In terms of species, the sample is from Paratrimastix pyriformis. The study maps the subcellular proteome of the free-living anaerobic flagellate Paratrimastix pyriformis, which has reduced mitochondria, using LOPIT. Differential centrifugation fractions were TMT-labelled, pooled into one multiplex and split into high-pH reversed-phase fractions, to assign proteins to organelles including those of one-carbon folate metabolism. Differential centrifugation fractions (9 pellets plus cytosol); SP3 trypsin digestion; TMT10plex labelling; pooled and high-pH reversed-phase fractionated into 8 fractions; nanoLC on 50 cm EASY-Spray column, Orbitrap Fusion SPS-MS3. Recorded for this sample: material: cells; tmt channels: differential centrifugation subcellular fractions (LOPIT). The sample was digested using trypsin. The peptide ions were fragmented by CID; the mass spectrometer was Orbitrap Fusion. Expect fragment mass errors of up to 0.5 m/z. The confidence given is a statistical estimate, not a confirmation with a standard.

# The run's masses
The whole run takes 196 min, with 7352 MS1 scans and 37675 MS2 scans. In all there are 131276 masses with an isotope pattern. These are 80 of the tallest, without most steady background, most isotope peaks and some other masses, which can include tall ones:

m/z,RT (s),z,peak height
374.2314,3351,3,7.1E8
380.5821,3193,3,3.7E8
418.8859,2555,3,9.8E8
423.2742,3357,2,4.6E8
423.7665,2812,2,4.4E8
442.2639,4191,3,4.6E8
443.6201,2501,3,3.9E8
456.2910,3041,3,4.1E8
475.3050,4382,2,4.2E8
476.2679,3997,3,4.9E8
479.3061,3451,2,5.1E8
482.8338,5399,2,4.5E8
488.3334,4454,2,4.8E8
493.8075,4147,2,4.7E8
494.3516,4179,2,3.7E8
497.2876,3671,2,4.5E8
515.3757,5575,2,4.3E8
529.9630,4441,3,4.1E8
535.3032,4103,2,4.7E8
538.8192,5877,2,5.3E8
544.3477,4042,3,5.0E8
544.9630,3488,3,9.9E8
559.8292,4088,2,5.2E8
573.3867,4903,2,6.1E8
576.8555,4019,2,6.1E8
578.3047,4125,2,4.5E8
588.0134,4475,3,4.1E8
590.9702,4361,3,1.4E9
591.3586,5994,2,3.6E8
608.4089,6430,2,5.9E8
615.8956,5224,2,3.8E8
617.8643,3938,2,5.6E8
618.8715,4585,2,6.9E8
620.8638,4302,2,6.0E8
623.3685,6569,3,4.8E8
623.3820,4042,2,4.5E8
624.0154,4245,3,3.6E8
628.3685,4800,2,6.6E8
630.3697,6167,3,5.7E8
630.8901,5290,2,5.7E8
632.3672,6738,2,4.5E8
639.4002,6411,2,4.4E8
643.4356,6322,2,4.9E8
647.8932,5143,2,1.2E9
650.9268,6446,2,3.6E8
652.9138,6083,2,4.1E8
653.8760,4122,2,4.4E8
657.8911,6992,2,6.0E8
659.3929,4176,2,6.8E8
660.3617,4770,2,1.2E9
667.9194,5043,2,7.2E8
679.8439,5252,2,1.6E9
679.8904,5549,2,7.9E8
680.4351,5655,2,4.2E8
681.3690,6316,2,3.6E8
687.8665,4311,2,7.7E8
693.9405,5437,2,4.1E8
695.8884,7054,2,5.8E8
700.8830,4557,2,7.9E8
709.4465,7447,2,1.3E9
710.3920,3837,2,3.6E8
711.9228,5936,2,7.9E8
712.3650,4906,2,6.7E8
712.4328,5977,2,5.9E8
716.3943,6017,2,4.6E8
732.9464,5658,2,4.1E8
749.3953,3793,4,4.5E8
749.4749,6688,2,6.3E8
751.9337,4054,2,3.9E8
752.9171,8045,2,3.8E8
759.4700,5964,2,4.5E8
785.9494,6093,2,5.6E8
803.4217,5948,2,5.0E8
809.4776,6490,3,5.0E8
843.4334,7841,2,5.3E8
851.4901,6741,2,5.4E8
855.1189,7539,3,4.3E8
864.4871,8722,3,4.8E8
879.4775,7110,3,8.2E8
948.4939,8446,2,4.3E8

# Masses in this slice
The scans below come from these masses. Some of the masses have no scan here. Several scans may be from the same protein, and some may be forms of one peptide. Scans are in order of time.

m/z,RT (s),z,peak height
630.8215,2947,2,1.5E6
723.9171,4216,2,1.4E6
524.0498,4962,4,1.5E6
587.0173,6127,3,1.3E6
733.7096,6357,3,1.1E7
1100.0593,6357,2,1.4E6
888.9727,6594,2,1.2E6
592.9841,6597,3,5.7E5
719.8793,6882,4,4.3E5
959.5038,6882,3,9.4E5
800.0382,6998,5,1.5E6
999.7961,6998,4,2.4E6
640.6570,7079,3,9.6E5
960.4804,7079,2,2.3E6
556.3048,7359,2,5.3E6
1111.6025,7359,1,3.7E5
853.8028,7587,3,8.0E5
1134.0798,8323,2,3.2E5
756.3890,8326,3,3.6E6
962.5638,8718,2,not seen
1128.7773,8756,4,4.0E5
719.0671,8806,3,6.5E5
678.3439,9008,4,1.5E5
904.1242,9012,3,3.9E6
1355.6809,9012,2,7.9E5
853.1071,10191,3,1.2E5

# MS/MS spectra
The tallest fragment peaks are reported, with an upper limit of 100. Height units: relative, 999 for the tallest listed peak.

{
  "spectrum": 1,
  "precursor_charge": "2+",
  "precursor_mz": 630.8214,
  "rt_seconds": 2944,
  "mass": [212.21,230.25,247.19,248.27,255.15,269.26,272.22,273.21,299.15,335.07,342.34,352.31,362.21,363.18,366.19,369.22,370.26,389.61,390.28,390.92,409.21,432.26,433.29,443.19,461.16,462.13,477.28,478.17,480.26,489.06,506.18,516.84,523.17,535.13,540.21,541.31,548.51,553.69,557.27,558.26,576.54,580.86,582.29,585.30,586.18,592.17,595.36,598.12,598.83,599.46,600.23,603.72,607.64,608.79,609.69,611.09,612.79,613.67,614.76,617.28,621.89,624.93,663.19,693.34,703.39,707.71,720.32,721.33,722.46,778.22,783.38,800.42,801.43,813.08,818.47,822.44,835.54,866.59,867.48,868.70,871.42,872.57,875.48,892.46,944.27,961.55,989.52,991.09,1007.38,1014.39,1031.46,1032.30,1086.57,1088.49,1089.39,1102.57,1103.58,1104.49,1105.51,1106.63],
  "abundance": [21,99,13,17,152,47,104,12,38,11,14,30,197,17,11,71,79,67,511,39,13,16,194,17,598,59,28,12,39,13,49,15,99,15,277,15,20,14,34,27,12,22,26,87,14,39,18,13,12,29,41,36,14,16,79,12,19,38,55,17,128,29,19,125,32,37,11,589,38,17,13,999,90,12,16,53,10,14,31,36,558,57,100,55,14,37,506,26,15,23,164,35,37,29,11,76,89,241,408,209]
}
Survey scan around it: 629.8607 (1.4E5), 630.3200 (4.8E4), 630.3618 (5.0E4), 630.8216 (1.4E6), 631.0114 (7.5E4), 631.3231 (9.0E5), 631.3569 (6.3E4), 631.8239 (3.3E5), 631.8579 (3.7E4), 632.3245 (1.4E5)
Best hit: (+229.16)-C(+57.02)APYPGNPR [0.99]
Marked peaks:
| m/z | ion |
|---|---|
| 800.42 | y7 |
| 461.16 | b2 |
| 721.33 | b4 |
| 871.42 | y8 |
| 390.28 | b1 |
| 989.52 | b7 |
| 540.21 | y5 or b3-H2O |
| 362.21 | a1 |
| 433.29 | a2 |
| 255.15 | y2-NH3 |
| 621.89 | parent-H2O^2+ |
| 693.34 | a4 |
| 272.22 | y2 |
| 875.48 | b6 |
| 801.43 | y7 isotope |
| 369.22 | y3-NH3 |
| 462.13 | b2 isotope |
| 872.57 | y8 isotope |
| 722.46 | b4 isotope |
| 1086.57 | b8 |
| 352.31 | y6^2+ |
| 558.26 | b3 |

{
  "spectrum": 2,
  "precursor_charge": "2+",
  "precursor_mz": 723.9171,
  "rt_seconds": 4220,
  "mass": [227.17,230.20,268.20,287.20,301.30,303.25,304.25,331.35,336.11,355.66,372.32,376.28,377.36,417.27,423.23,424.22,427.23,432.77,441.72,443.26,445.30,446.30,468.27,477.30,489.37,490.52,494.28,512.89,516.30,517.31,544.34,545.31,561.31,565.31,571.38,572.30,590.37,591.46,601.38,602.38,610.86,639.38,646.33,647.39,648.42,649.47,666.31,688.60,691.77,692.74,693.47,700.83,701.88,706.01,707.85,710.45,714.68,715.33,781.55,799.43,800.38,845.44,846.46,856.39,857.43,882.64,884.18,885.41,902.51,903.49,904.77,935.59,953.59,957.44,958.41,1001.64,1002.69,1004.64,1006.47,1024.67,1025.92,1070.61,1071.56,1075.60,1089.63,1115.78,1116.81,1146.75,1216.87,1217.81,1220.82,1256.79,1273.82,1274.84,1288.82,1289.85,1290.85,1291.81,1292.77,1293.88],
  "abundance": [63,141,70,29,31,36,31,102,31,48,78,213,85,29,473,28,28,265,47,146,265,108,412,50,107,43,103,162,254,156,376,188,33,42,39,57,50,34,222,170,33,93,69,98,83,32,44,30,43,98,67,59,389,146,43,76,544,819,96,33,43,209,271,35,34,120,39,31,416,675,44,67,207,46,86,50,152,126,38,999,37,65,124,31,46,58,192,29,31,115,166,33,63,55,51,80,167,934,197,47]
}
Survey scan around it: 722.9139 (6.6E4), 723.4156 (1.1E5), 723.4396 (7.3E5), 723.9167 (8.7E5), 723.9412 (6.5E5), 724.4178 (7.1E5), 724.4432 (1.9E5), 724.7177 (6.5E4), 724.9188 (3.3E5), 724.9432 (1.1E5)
Best hit: (+229.16)-AAAPVAATAAPVAH [0.99]
Marked peaks:
| m/z | ion |
|---|---|
| 1024.67 | b10 |
| 1291.81 | b13 |
| 715.33 | parent-H2O^2+ |
| 423.23 | y4 |
| 445.30 | y10-H2O^2+ |
| 953.59 | b9 |
| 1292.77 | b13 isotope |
| 1220.82 | b12 |
| 443.26 | b3 |
| 1004.64 | y11 |
| 882.64 | b8 |
| 494.28 | y5 |
| 781.55 | b7 |
| 639.38 | b5 |
| 372.32 | b2 |
| 710.45 | b6 |
| 935.59 | b9-H2O |
| 227.17 | y2 |
| 1273.82 | b13-H2O |
| 1274.84 | b13-H2O isotope |
| 666.31 | y7 |
| 565.31 | y6 |
| 301.30 | b1 |
| 1075.60 | y12 |
| 1146.75 | y13 |
| 424.22 | y4 isotope |

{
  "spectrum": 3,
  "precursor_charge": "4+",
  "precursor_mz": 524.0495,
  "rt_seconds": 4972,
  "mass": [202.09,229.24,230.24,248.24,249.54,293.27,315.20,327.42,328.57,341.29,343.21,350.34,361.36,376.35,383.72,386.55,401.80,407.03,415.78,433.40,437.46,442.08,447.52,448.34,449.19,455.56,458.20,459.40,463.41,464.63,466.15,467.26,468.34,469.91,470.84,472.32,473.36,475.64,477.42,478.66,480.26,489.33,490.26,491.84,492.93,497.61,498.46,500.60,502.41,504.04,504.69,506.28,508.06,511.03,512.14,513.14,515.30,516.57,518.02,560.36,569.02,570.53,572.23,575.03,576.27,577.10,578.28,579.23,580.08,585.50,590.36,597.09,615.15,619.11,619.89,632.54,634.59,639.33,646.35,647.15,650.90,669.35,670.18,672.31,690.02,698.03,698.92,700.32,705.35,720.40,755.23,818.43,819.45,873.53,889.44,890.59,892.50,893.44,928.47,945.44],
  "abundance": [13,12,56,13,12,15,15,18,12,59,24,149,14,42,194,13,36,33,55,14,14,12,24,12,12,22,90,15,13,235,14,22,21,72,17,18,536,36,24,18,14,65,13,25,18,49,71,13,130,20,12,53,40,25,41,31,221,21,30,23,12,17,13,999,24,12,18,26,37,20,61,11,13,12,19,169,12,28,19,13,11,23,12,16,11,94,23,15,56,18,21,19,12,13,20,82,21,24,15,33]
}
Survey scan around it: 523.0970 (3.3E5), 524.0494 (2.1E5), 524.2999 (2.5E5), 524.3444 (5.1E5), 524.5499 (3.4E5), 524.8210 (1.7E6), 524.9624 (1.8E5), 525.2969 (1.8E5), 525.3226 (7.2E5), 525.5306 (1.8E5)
Best hit: (+229.16)-MHSNMDPLLRPPVK(+229.16) [0.99]
Marked peaks:
| m/z | ion |
|---|---|
| 575.03 | y8^2+ |
| 473.36 | b6^2+ |
| 383.72 | y8^3+ |
| 632.54 | y9^2+ |
| 350.34 | b4^2+ |
| 698.03 | y10^2+ |
| 458.20 | y2-NH3 |
| 498.46 | b2 |
| 376.35 | y1 |
| 945.44 | b6 |
| 669.35 | y4 |
| 585.50 | b3 |
| 459.40 | y2-NH3 isotope |
| 670.18 | y4 isotope |

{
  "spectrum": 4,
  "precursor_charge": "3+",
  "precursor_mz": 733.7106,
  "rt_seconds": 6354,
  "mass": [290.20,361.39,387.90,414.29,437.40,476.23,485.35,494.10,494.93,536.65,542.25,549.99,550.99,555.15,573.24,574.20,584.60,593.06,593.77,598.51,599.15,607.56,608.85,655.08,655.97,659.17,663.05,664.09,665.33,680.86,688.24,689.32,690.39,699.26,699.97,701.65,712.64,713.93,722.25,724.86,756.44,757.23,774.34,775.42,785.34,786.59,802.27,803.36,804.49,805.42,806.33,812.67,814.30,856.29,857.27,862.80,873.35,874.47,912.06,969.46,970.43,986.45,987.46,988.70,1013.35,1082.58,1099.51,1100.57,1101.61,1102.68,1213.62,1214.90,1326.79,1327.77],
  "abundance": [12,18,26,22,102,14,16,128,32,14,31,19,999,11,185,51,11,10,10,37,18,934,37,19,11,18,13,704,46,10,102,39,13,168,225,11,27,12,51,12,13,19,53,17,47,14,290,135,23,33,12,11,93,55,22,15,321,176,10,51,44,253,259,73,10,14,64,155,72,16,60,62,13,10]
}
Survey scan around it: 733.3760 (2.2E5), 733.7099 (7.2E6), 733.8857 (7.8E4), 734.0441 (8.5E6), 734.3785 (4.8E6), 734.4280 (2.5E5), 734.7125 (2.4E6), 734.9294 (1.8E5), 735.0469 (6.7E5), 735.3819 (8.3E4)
Best hit: (+229.16)-ATEQDVNLIIANDPDADR [0.99]
Marked peaks:
| m/z | ion |
|---|---|
| 607.56 | b9^2+ |
| 664.09 | b10^2+ or y12^2+ |
| 873.35 | y8 |
| 802.27 | y7 |
| 987.46 | b7 |
| 986.45 | y9 |
| 573.24 | y5 |
| 874.47 | y8 isotope |
| 699.26 | b11^2+ |
| 1100.57 | b8 |
| 803.36 | y7 isotope |
| 494.10 | y9^2+ or b7^2+ |
| 688.24 | y6 |
| 437.40 | y8^2+ or b6^2+ |
| 814.30 | b13^2+ |
| 1101.61 | b8 isotope |
| 1099.51 | y10 |
| 1213.62 | b9 |
| 856.29 | y8-NH3 |
| 774.34 | b5 |
| 574.20 | y5 isotope |
| 785.34 | y7-NH3 |
| 689.32 | y6 isotope |
| 857.27 | y8-NH3 isotope |
| 775.42 | b5 isotope |

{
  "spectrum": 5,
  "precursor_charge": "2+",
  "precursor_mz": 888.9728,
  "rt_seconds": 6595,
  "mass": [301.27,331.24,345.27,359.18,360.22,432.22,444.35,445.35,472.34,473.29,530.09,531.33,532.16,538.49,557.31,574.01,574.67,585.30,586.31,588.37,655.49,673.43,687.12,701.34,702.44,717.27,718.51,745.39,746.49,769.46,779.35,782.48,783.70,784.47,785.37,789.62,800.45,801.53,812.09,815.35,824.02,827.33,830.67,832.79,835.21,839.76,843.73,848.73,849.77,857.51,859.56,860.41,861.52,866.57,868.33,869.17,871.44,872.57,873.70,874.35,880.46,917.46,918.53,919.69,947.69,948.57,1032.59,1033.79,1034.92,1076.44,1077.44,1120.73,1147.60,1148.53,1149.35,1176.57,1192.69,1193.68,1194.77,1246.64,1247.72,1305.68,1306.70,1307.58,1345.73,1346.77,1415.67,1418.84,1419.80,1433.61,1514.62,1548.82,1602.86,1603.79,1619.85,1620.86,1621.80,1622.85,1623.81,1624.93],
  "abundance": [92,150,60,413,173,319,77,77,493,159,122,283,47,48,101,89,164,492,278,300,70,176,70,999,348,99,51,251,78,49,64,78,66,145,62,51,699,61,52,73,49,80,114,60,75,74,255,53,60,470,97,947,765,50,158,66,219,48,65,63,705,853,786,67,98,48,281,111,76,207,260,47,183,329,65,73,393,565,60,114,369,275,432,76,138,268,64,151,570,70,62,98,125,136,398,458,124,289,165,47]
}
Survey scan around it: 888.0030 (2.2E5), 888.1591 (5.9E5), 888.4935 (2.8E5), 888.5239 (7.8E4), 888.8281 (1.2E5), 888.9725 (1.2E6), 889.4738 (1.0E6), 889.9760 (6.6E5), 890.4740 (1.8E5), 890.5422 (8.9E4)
Best hit: (+229.16)-ELLC(+57.02)DSEAVVSVAR [0.99]
Marked peaks:
| m/z | ion |
|---|---|
| 701.34 | y7 |
| 860.41 | b5 |
| 917.46 | y9 |
| 472.34 | b2 |
| 585.30 | b3 |
| 359.18 | b1 |
| 1192.69 | y11 |
| 702.44 | y7 isotope |
| 432.22 | y4 |
| 531.33 | y5 |
| 1032.59 | y10 |
| 1305.68 | y12 |
| 745.39 | b4 |
| 1076.44 | b7 |
| 1147.60 | b8 |
| 473.29 | b2 isotope |
| 1418.84 | y13 |
| 331.24 | a1 |
| 1345.73 | b10 |
| 1603.79 | b13 isotope |
| 1602.86 | b13 |
| 1246.64 | b9 |
| 1033.79 | y10 isotope |
| 557.31 | a3 |
| 746.49 | b4 isotope |
| 444.35 | a2 |
| 1415.67 | b11-NH3 |
| 345.27 | y3 |
| 532.16 | y5 isotope |

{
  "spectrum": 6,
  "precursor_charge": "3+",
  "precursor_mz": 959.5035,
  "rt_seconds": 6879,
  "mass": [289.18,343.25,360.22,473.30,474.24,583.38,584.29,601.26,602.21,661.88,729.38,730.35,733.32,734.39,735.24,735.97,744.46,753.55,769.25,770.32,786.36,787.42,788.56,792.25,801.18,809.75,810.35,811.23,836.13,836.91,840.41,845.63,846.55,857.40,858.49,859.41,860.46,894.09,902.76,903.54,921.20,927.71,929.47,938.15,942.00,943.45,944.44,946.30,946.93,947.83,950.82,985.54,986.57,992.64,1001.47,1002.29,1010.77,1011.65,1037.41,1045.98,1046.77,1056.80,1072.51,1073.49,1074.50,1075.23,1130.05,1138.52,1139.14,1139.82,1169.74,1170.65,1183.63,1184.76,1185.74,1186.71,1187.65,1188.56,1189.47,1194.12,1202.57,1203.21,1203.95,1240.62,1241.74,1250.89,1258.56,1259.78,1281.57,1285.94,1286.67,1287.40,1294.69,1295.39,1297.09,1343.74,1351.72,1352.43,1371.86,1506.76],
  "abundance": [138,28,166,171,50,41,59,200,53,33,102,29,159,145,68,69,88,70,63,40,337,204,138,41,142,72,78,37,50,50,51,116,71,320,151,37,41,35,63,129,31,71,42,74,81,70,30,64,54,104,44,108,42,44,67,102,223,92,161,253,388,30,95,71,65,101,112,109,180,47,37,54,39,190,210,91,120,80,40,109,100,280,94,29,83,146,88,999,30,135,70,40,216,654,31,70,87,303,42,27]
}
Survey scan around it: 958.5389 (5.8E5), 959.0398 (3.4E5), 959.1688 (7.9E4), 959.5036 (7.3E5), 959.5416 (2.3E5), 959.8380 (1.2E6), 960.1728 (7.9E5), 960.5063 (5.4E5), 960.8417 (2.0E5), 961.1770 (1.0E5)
Best hit: K(+229.16)EEATPVSLSSFLADSQAGQQLANR [0.90]; (+229.16)-KEEATPVSLSSFLADSQAGQQLANR [0.05]
Marked peaks, taking the likeliest candidate:
| m/z | ion |
|---|---|
| 786.36 | y7 |
| 857.40 | y8 |
| 1045.98 | b18^2+ |
| 1010.77 | b17^2+ |
| 1294.69 | b23^2+ |
| 787.42 | y7 isotope |
| 601.26 | y5 |
| 1184.76 | b9 |
| 473.30 | y4 |
| 360.22 | y3 |
| 858.49 | y8 isotope |
| 801.18 | b13-H2O^2+ |
| 289.18 | y2 |
| 1285.94 | b23-H2O^2+ |
| 1187.65 | y11 |
| 845.63 | b14^2+ |
| 1138.52 | b20^2+ |
| 985.54 | y9 |
| 729.38 | y6 |
| 1202.57 | b21^2+ |
| 1072.51 | y10 |
| 1258.56 | y12 |
| 744.46 | b12-H2O^2+ |
| 1351.72 | b24^2+ |
| 1188.56 | y11 isotope |
| 1073.49 | y10 isotope |
| 753.55 | b12^2+ |
| 1170.65 | y11-NH3 |
| 602.21 | y5 isotope |
| 840.41 | y8-NH3 |
| 474.24 | y4 isotope |
| 986.57 | y9 isotope |
| 1371.86 | y13 |
| 583.38 | y5-H2O |
| 730.35 | y6 isotope |
| 343.25 | y3-NH3 |

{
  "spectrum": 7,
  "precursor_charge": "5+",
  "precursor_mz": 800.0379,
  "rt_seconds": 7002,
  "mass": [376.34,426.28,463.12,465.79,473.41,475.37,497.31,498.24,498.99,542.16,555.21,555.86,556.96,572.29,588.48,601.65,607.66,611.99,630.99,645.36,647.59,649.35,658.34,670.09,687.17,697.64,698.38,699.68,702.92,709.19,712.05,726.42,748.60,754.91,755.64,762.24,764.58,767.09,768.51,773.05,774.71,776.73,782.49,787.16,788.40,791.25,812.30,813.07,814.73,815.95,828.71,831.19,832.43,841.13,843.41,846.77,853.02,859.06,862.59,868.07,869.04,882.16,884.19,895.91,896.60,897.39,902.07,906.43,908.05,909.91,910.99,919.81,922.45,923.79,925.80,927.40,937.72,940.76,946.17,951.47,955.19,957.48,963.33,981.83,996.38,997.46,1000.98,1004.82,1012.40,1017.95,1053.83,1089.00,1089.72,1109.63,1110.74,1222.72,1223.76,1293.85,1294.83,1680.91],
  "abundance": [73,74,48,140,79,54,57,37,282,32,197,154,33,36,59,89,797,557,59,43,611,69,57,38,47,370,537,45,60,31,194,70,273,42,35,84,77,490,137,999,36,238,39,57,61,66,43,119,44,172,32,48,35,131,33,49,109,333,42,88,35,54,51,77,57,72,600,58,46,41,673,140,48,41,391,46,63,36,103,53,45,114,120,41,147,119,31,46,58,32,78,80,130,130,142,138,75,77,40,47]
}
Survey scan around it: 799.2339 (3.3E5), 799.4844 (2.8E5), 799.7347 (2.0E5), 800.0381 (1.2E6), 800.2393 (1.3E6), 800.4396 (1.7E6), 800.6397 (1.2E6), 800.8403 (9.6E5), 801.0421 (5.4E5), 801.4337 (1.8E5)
Best hit: (+229.16)-IGTNM(+15.99)YALLAEEEPQEAAPVQTPPK(+229.16)PVAAEK(+229.16) [0.99]
Marked peaks:
| m/z | ion |
|---|---|
| 773.05 | y18^3+ |
| 910.99 | y13^2+ |
| 647.59 | y4 |
| 902.07 | y21^3+ |
| 611.99 | b9^2+ |
| 925.80 | y22^3+ or b6 |
| 859.06 | y20^3+ |
| 498.99 | b7^2+ |
| 748.60 | y10^2+ |
| 776.73 | b12^2+ |
| 712.05 | b11^2+ |
| 815.95 | y19^3+ |
| 996.38 | b7 |
| 919.81 | y22-H2O^3+ |
| 1222.72 | b9 |
| 841.13 | b13^2+ |
| 1109.63 | b8 |
| 963.33 | y23^3+ |
| 946.17 | y14^2+ |
| 1089.00 | b18^2+ |
| 473.41 | a3 |
| 1293.85 | b10 |
| 1223.76 | b9 isotope |
| 376.34 | y1 |
| 1680.91 | b13 |
| 981.83 | y15^2+ |
| 1294.83 | b10 isotope |

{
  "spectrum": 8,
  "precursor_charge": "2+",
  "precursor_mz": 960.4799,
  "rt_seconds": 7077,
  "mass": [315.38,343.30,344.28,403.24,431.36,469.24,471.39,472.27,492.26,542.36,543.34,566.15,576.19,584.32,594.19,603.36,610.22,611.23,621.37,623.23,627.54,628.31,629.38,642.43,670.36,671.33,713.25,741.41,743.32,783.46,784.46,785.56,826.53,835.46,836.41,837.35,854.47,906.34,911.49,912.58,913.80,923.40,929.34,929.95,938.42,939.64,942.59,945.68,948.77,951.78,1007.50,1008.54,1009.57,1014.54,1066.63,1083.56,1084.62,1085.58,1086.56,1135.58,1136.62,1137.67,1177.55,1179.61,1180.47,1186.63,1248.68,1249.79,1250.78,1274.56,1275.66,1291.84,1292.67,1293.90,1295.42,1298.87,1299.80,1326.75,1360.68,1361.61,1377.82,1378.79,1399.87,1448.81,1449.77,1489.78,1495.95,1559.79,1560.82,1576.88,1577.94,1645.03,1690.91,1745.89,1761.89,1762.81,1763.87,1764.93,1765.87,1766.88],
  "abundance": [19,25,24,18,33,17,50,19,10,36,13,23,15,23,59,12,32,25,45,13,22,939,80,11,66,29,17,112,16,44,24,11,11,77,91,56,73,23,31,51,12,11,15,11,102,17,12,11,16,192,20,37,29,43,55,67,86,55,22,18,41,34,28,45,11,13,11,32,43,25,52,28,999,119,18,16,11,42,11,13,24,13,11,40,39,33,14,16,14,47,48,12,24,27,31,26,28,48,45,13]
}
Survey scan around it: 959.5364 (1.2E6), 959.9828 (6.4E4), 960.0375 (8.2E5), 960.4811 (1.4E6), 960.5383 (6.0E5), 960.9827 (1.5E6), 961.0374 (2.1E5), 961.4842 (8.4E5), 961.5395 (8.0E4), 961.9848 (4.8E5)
Best hit: (+229.16)-NSYFLC(+57.02)YDPATIAR [0.99]
Marked peaks:
| m/z | ion |
|---|---|
| 1292.67 | b8 |
| 628.31 | y6 |
| 951.78 | parent-H2O^2+ |
| 741.41 | b4 |
| 836.41 | b5-H2O |
| 629.38 | y6 isotope |
| 854.47 | b5 |
| 594.19 | b3 |
| 1066.63 | y9 |
| 1275.66 | b8-NH3 |
| 1577.94 | y13 isotope |
| 1576.88 | y13 |
| 1179.61 | y10 |
| 1014.54 | b6 |
| 1326.75 | y11 |
| 1489.78 | y12 |
| 431.36 | b2 |
| 1177.55 | b7 |
| 1745.89 | b13 |
| 1274.56 | b8-H2O |
| 1180.47 | y10 isotope |

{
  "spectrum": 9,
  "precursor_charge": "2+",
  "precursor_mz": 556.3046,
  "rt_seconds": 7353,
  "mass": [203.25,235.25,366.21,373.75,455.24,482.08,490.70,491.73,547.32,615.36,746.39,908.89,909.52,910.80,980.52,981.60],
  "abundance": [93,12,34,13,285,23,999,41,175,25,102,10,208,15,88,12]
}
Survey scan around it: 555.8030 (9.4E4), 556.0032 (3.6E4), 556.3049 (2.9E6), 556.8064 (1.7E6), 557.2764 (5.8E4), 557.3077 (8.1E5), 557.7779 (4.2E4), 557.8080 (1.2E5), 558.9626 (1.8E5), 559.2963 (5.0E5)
Best hit: (+229.16)-IGTNMYAL [0.99]
Marked peaks:
| m/z | ion |
|---|---|
| 909.52 | b6 |
| 547.32 | parent-H2O^2+ |
| 746.39 | b5 |
| 203.25 | y2 |
| 980.52 | b7 |
| 366.21 | y3 |
| 615.36 | b4 |
| 981.60 | b7 isotope |

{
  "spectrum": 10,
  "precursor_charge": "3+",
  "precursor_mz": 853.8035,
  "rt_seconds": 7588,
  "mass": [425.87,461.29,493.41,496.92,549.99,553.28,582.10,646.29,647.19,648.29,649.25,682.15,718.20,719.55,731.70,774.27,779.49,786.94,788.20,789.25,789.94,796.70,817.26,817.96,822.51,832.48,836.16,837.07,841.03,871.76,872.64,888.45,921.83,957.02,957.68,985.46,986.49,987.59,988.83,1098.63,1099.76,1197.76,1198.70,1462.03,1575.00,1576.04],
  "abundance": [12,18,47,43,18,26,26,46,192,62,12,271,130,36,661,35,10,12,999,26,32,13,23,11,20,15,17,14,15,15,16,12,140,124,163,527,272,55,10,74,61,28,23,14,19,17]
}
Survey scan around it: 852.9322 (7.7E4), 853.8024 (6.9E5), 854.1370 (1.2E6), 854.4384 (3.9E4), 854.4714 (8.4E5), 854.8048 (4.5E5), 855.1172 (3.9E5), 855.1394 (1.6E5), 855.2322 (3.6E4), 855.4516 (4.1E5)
Best hit: (+229.16)-LEHLQAALGEAVLPAVAPGSAC(+57.02)R [0.99]
Marked peaks:
| m/z | ion |
|---|---|
| 788.20 | b13^2+ |
| 731.70 | b12^2+ |
| 985.46 | y10 |
| 986.49 | y10 isotope |
| 682.15 | b11^2+ |
| 647.19 | y6 |
| 921.83 | b16^2+ |
| 718.20 | y7 |
| 957.02 | b17^2+ |
| 1098.63 | y11 |
| 648.29 | y6 isotope |
| 1099.76 | y11 isotope |
| 646.29 | b10^2+ |
| 496.92 | b7^2+ |
| 1197.76 | y12 |
| 582.10 | b9^2+ |
| 553.28 | b8^2+ |
| 817.26 | y8 |
| 1198.70 | y12 isotope |
| 822.51 | a5 |
| 1575.00 | b13 |
| 1576.04 | b13 isotope |

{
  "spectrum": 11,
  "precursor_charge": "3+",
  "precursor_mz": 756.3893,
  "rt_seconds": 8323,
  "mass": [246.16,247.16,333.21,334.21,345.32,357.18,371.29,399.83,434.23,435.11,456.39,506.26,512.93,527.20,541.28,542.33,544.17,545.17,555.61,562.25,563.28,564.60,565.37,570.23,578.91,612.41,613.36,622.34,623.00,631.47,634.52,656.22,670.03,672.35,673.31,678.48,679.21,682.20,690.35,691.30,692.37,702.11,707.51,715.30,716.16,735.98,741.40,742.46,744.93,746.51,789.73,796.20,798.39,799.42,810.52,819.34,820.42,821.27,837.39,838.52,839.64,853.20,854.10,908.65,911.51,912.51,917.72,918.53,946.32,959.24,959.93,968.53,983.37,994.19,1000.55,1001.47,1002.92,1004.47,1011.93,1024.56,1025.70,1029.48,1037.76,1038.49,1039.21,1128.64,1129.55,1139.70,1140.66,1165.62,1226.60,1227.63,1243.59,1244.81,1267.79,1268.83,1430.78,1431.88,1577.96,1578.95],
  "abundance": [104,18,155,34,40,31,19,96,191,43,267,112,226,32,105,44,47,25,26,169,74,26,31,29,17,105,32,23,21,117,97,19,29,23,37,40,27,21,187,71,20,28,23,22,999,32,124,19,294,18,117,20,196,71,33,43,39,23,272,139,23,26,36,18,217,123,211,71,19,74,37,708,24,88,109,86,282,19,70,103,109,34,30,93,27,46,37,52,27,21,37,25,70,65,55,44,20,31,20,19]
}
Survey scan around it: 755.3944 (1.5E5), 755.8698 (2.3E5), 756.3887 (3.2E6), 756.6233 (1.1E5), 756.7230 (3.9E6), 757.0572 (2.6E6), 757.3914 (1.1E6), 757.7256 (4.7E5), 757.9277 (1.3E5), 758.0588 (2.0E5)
Best hit: (+229.16)-DPVAEGLLDQYFQQTSAR [0.99]
Marked peaks:
| m/z | ion |
|---|---|
| 716.16 | b11^2+ |
| 837.39 | y7 |
| 456.39 | b7^2+ |
| 512.93 | b8^2+ |
| 911.51 | b7 |
| 917.72 | b14^2+ |
| 798.39 | b6 |
| 434.23 | y4 |
| 690.35 | y6 |
| 562.25 | y5 |
| 333.21 | y3 |
| 838.52 | y7 isotope |
| 741.40 | b5 |
| 912.51 | b7 isotope |
| 789.73 | b12^2+ |
| 1000.55 | y8 |
| 612.41 | b4 |
| 541.28 | b3 |
| 246.16 | y2 |
| 1024.56 | b8 |
| 634.52 | b10^2+ |
| 399.83 | b6^2+ |
| 1038.49 | b17-H2O^2+ or b17-NH3^2+ |
| 1001.47 | y8 isotope |
| 563.28 | y5 isotope |
| 691.30 | y6 isotope |
| 799.42 | b6 isotope |
| 1243.59 | y10 |
| 1267.79 | b10 |
| 1139.70 | b9 |
| 1128.64 | y9 |
| 542.33 | b3 isotope |
| 1268.83 | b10 isotope |
| 435.11 | y4 isotope |
| 345.32 | b1 |
| 673.31 | y6-NH3 |
| 1129.55 | y9 isotope |
| 1140.66 | b9 isotope |
| 672.35 | y6-H2O |
| 622.34 | y10^2+ |
| 1430.78 | b11 |
| 742.46 | b5 isotope |

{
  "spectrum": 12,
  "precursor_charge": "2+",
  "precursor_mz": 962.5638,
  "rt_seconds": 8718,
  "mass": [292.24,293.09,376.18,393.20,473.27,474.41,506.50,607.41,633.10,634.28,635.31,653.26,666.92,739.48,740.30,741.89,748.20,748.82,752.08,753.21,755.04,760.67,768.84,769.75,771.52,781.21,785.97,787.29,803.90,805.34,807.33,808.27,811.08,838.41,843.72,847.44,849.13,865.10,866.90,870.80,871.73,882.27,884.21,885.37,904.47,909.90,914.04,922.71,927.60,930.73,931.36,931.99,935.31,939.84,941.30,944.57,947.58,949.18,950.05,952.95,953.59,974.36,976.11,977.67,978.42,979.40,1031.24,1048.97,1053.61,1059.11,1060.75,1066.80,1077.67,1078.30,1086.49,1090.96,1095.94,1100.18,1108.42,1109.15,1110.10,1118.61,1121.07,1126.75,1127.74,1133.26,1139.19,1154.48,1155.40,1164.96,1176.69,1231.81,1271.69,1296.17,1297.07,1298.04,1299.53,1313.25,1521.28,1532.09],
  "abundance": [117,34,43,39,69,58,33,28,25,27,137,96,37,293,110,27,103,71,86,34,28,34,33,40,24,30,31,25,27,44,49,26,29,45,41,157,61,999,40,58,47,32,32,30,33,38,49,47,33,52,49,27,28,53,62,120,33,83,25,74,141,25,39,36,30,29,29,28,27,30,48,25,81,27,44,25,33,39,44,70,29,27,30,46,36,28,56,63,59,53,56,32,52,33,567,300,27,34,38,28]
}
Best hit: (+229.16)-YLELVDPLVYNK(+229.16) [0.99]
Marked peaks:
| m/z | ion |
|---|---|
| 865.10 | y5 |
| 847.44 | b5 |
| 953.59 | parent-H2O^2+ |
| 635.31 | b3 |
| 944.57 | b6-H2O or y6-H2O |
| 748.20 | b4 |
| 653.26 | y3 |
| 752.08 | y4 |
| 1077.67 | y7 |
| 1154.48 | b8-H2O |
| 1176.69 | y8 |
| 376.18 | y1 |
| 393.20 | b1 |
| 753.21 | y4 isotope |
| 607.41 | a3 |

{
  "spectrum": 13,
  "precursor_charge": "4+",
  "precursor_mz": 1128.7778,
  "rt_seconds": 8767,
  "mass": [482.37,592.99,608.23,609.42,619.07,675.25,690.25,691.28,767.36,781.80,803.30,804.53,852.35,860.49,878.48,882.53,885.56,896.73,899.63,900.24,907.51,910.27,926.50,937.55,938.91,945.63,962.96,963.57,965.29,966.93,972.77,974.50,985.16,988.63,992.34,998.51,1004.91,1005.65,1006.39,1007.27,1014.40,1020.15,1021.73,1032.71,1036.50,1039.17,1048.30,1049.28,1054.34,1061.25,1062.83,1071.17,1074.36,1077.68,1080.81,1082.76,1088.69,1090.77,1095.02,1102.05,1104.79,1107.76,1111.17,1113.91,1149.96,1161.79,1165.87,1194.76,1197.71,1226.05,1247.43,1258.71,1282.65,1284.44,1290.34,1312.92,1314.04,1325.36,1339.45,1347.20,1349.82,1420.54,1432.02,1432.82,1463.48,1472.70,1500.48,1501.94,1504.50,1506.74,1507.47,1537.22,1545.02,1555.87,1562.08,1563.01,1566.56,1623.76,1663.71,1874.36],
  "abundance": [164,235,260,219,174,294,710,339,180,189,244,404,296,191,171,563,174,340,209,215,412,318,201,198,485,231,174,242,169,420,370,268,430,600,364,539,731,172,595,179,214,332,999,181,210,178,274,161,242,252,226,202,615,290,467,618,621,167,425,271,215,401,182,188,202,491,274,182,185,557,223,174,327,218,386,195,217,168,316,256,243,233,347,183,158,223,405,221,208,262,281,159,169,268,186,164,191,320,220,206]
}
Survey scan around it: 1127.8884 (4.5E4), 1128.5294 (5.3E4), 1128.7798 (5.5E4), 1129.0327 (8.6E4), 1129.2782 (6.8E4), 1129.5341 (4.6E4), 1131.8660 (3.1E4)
Best hit: no confident match

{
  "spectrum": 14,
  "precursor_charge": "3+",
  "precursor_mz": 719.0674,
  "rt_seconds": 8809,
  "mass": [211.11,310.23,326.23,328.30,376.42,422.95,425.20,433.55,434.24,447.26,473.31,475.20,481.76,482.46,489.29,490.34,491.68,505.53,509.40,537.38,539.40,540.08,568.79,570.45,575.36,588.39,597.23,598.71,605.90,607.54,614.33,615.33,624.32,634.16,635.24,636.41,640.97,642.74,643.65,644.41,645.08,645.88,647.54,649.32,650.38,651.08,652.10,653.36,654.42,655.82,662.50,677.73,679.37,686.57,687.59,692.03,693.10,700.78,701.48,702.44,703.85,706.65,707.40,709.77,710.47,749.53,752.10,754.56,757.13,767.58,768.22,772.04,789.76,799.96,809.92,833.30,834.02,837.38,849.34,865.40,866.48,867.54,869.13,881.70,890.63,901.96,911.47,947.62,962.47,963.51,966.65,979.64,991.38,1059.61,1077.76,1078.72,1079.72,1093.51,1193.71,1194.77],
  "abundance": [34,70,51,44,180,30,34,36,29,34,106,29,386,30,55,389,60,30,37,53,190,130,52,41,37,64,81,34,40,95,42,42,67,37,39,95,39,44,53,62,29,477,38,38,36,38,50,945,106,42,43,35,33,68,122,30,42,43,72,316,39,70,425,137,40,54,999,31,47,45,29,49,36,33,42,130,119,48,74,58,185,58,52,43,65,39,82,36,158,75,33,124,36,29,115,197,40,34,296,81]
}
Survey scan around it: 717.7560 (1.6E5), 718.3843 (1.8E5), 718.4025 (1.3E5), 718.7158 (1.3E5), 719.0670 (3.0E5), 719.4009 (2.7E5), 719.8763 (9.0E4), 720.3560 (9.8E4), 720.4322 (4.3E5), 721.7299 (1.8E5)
Against scan 12, the neutral mass is about 231.07 Da heavier. The peaks in common include scan 12's y1, y3 and y7. Shifted by that mass: that scan's b1 to 624.32 (b3 here), b3 to 866.48 (b5 here), b4 to 979.64 (b6 here), b5 to 1078.72 (b7 here).
Best hit: (+229.16)-C(+57.02)AYLELVDPLVYNK(+229.16) [0.99]
Marked peaks:
| m/z | ion |
|---|---|
| 752.10 | b11^2+ |
| 653.36 | y3 |
| 645.88 | b9^2+ or y9^2+ |
| 490.34 | y2 |
| 481.76 | y6^2+ |
| 702.44 | b10^2+ |
| 1193.71 | b8 |
| 1078.72 | b7 |
| 539.40 | y7^2+ |
| 866.48 | b5 |
| 376.42 | y1 |
| 962.47 | y6 |
| 709.77 | y10^2+ |
| 833.30 | b12^2+ |
| 540.08 | b7^2+ |
| 979.64 | b6 |
| 1077.76 | y7 |
| 654.42 | y3 isotope |
| 473.31 | y2-NH3 |
| 636.41 | y3-NH3 or y9-H2O^2+ |
| 597.23 | b8^2+ |
| 1194.77 | b8 isotope |
| 963.51 | y6 isotope |
| 624.32 | b3 |
| 867.54 | b5 isotope |
| 1079.72 | b7 isotope |

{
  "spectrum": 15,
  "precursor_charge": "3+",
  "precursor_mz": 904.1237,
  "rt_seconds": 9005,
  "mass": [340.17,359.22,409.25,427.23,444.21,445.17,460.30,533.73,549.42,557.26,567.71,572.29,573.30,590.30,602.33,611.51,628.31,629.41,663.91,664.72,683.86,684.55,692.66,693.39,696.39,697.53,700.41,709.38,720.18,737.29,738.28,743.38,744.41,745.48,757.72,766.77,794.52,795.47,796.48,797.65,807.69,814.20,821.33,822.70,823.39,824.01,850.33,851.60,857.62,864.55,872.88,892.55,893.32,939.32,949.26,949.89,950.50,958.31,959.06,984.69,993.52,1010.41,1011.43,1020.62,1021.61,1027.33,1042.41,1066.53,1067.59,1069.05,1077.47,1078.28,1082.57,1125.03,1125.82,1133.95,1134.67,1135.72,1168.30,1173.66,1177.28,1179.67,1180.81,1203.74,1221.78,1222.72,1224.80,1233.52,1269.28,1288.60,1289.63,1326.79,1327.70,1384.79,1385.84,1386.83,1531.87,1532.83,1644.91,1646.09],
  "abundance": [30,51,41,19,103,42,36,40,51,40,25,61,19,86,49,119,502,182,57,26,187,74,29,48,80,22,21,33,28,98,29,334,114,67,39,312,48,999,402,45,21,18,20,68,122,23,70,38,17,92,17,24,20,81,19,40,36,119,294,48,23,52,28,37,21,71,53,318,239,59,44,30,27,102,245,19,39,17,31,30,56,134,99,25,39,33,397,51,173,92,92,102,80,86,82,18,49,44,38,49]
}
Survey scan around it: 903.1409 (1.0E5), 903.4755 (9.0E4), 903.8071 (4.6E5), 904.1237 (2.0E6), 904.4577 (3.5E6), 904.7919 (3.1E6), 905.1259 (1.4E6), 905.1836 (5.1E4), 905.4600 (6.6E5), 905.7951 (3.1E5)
Against scan 8, the neutral mass is about 790.40 Da heavier. The peaks in common include scan 8's y6, y9, y10 and y11. Shifted by that mass: that scan's b2 to 1221.78 (b9 here), b3 to 1384.79 (b10 here), b4 to 1531.87 (b11 here), b5 to 1644.91 (b12 here).
Best hit: (+229.16)-YGVFVPQNSYFLC(+57.02)YDPATIAR [0.99]
Marked peaks:
| m/z | ion |
|---|---|
| 795.47 | b5 |
| 628.31 | y6 |
| 796.48 | b5 isotope |
| 743.38 | y7 |
| 1066.53 | y9 |
| 766.77 | b11^2+ |
| 1125.82 | b17^2+ |
| 1067.59 | y9 isotope |
| 683.86 | b10-H2O^2+ |
| 629.41 | y6 isotope |
| 1179.67 | y10 |
| 823.39 | b12^2+ |
| 611.51 | b9^2+ or y6-NH3 |
| 958.31 | y16^2+ |
| 744.41 | y7 isotope |
| 1326.79 | y11 |
| 1180.81 | y10 isotope |
| 864.55 | a6 |
| 590.30 | y10^2+ |
| 1384.79 | b10 |
| 1385.84 | b10 isotope |
| 1327.70 | y11 isotope |
| 696.39 | b4 |
| 663.91 | y11^2+ |
| 359.22 | y3 |
| 549.42 | b3 |
| 1531.87 | b11 |
| 984.69 | b14^2+ |
| 1532.83 | b11 isotope |
| 1134.67 | b8 |
| 1221.78 | b9 |
| 1644.91 | b12 |
| 1020.62 | b7 |
| 460.30 | y4 |
| 1222.72 | b9 isotope |
| 1203.74 | b9-H2O |
| 892.55 | b6 |
| 697.53 | b4 isotope |
| 1021.61 | b7 isotope |
| 1135.72 | b8 isotope |

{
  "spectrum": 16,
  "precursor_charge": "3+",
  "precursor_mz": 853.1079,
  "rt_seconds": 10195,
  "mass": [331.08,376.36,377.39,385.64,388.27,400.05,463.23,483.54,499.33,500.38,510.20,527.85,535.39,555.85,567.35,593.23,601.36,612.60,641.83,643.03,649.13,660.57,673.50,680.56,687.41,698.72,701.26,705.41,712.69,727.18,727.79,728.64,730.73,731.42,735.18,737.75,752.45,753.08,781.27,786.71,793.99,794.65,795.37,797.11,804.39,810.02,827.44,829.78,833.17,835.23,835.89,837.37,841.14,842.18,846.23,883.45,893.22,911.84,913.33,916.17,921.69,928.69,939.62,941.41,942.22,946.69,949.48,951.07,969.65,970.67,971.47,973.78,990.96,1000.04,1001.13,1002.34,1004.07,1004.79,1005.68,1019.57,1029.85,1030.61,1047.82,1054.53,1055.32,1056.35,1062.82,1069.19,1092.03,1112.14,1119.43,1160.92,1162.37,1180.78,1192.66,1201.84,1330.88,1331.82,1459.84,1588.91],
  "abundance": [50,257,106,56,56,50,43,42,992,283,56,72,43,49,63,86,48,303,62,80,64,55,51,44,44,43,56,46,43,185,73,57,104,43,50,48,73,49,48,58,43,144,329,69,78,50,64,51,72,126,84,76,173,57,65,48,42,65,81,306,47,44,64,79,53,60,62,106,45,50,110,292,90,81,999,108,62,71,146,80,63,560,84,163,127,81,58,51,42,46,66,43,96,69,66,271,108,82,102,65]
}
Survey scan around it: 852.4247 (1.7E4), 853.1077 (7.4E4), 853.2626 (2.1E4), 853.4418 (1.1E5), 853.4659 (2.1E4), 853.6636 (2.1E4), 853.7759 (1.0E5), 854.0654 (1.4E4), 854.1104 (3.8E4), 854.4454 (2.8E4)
Best hit: (+229.16)-TVYSFNLFEEEIEDLPNLR [0.99]
Marked peaks:
| m/z | ion |
|---|---|
| 499.33 | y4 |
| 795.37 | b11^2+ |
| 916.17 | b13^2+ |
| 612.60 | y5 |
| 973.78 | b14^2+ |
| 500.38 | y4 isotope |
| 1201.84 | b8 |
| 1054.53 | b7 |
| 1330.88 | b9 |
| 730.73 | b10^2+ |
| 1459.84 | b10 |
| 593.23 | b3 |
| 1331.82 | b9 isotope |
| 752.45 | y12^2+ |
| 1588.91 | b11 |
| 827.44 | b5 |
| 939.62 | y15^2+ |
| 969.65 | y8 |
| 680.56 | b4 |

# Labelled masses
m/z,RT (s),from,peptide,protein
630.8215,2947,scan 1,(+229.16)-C(+57.02)APYPGNPR,Phosphoglucomutase (A0ABQ8UQT0)
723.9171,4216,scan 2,(+229.16)-AAAPVAATAAPVAH,Hyaluronan/mRNA-binding protein domain-containing protein (A0ABQ8U5Z8)
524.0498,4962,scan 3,(+229.16)-MHSNMDPLLRPPVK(+229.16),Phosphoglucomutase (A0ABQ8UQT0)
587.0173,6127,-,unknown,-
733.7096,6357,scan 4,(+229.16)-ATEQDVNLIIANDPDADR,Phosphoglucomutase (A0ABQ8UQT0)
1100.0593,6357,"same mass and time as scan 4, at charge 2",(+229.16)-ATEQDVNLIIANDPDADR,Phosphoglucomutase (A0ABQ8UQT0)
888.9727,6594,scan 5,(+229.16)-ELLC(+57.02)DSEAVVSVAR,Uncharacterized protein (A0ABQ8ULZ2)
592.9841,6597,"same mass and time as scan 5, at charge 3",(+229.16)-ELLC(+57.02)DSEAVVSVAR,Uncharacterized protein (A0ABQ8ULZ2)
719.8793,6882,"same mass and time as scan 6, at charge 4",K(+229.16)EEATPVSLSSFLADSQAGQQLANR (site uncertain),Hyaluronan/mRNA-binding protein domain-containing protein (A0ABQ8U5Z8)
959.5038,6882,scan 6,K(+229.16)EEATPVSLSSFLADSQAGQQLANR (site uncertain),Hyaluronan/mRNA-binding protein domain-containing protein (A0ABQ8U5Z8)
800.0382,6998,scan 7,(+229.16)-IGTNM(+15.99)YALLAEEEPQEAAPVQTPPK(+229.16)PVAAEK(+229.16),Hyaluronan/mRNA-binding protein domain-containing protein (A0ABQ8U5Z8)
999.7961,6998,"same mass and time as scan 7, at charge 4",(+229.16)-IGTNM(+15.99)YALLAEEEPQEAAPVQTPPK(+229.16)PVAAEK(+229.16),Hyaluronan/mRNA-binding protein domain-containing protein (A0ABQ8U5Z8)
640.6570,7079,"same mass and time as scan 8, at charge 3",(+229.16)-NSYFLC(+57.02)YDPATIAR,Phosphoglucomutase (A0ABQ8UQT0)
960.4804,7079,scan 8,(+229.16)-NSYFLC(+57.02)YDPATIAR,Phosphoglucomutase (A0ABQ8UQT0)
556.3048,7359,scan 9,(+229.16)-IGTNMYAL,Hyaluronan/mRNA-binding protein domain-containing protein (A0ABQ8U5Z8)
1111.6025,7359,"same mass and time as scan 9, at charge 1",(+229.16)-IGTNMYAL,Hyaluronan/mRNA-binding protein domain-containing protein (A0ABQ8U5Z8)
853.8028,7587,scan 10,(+229.16)-LEHLQAALGEAVLPAVAPGSAC(+57.02)R,Uncharacterized protein (A0ABQ8ULZ2)
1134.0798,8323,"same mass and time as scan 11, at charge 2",(+229.16)-DPVAEGLLDQYFQQTSAR,Phosphoglucomutase (A0ABQ8UQT0)
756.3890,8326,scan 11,(+229.16)-DPVAEGLLDQYFQQTSAR,Phosphoglucomutase (A0ABQ8UQT0)
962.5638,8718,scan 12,(+229.16)-YLELVDPLVYNK(+229.16),Phosphoglucomutase (A0ABQ8UQT0)
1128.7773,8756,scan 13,unknown,-
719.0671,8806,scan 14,(+229.16)-C(+57.02)AYLELVDPLVYNK(+229.16),Phosphoglucomutase (A0ABQ8UQT0)
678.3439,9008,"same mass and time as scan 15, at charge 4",(+229.16)-YGVFVPQNSYFLC(+57.02)YDPATIAR,Phosphoglucomutase (A0ABQ8UQT0)
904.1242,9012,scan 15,(+229.16)-YGVFVPQNSYFLC(+57.02)YDPATIAR,Phosphoglucomutase (A0ABQ8UQT0)
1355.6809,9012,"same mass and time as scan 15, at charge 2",(+229.16)-YGVFVPQNSYFLC(+57.02)YDPATIAR,Phosphoglucomutase (A0ABQ8UQT0)
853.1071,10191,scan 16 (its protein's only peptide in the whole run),(+229.16)-TVYSFNLFEEEIEDLPNLR,NAD-dependent deacetylase sir2E (A0ABQ8UJS6) (rests on one peptide)

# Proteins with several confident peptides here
- Scans 1, 3, 4, 8, 11, 12, 14 and 15: 8 peptides of Phosphoglucomutase (PAPYR_2084, A0ABQ8UQT0). These scans cover residues 78-91, 205-222, 226-239, 300-317, 457-477 and 563-571 of its 597 residues.
- Scans 2, 6, 7 and 9: 4 peptides of Hyaluronan/mRNA-binding protein domain-containing protein (PAPYR_10430, A0ABQ8U5Z8). These scans cover residues 5-35, 203-227 and 295-308 of its 308 residues.
- Scans 5 and 10: 2 peptides of Uncharacterized protein (PAPYR_3588, A0ABQ8ULZ2). These scans cover residues 758-794 of its 831 residues.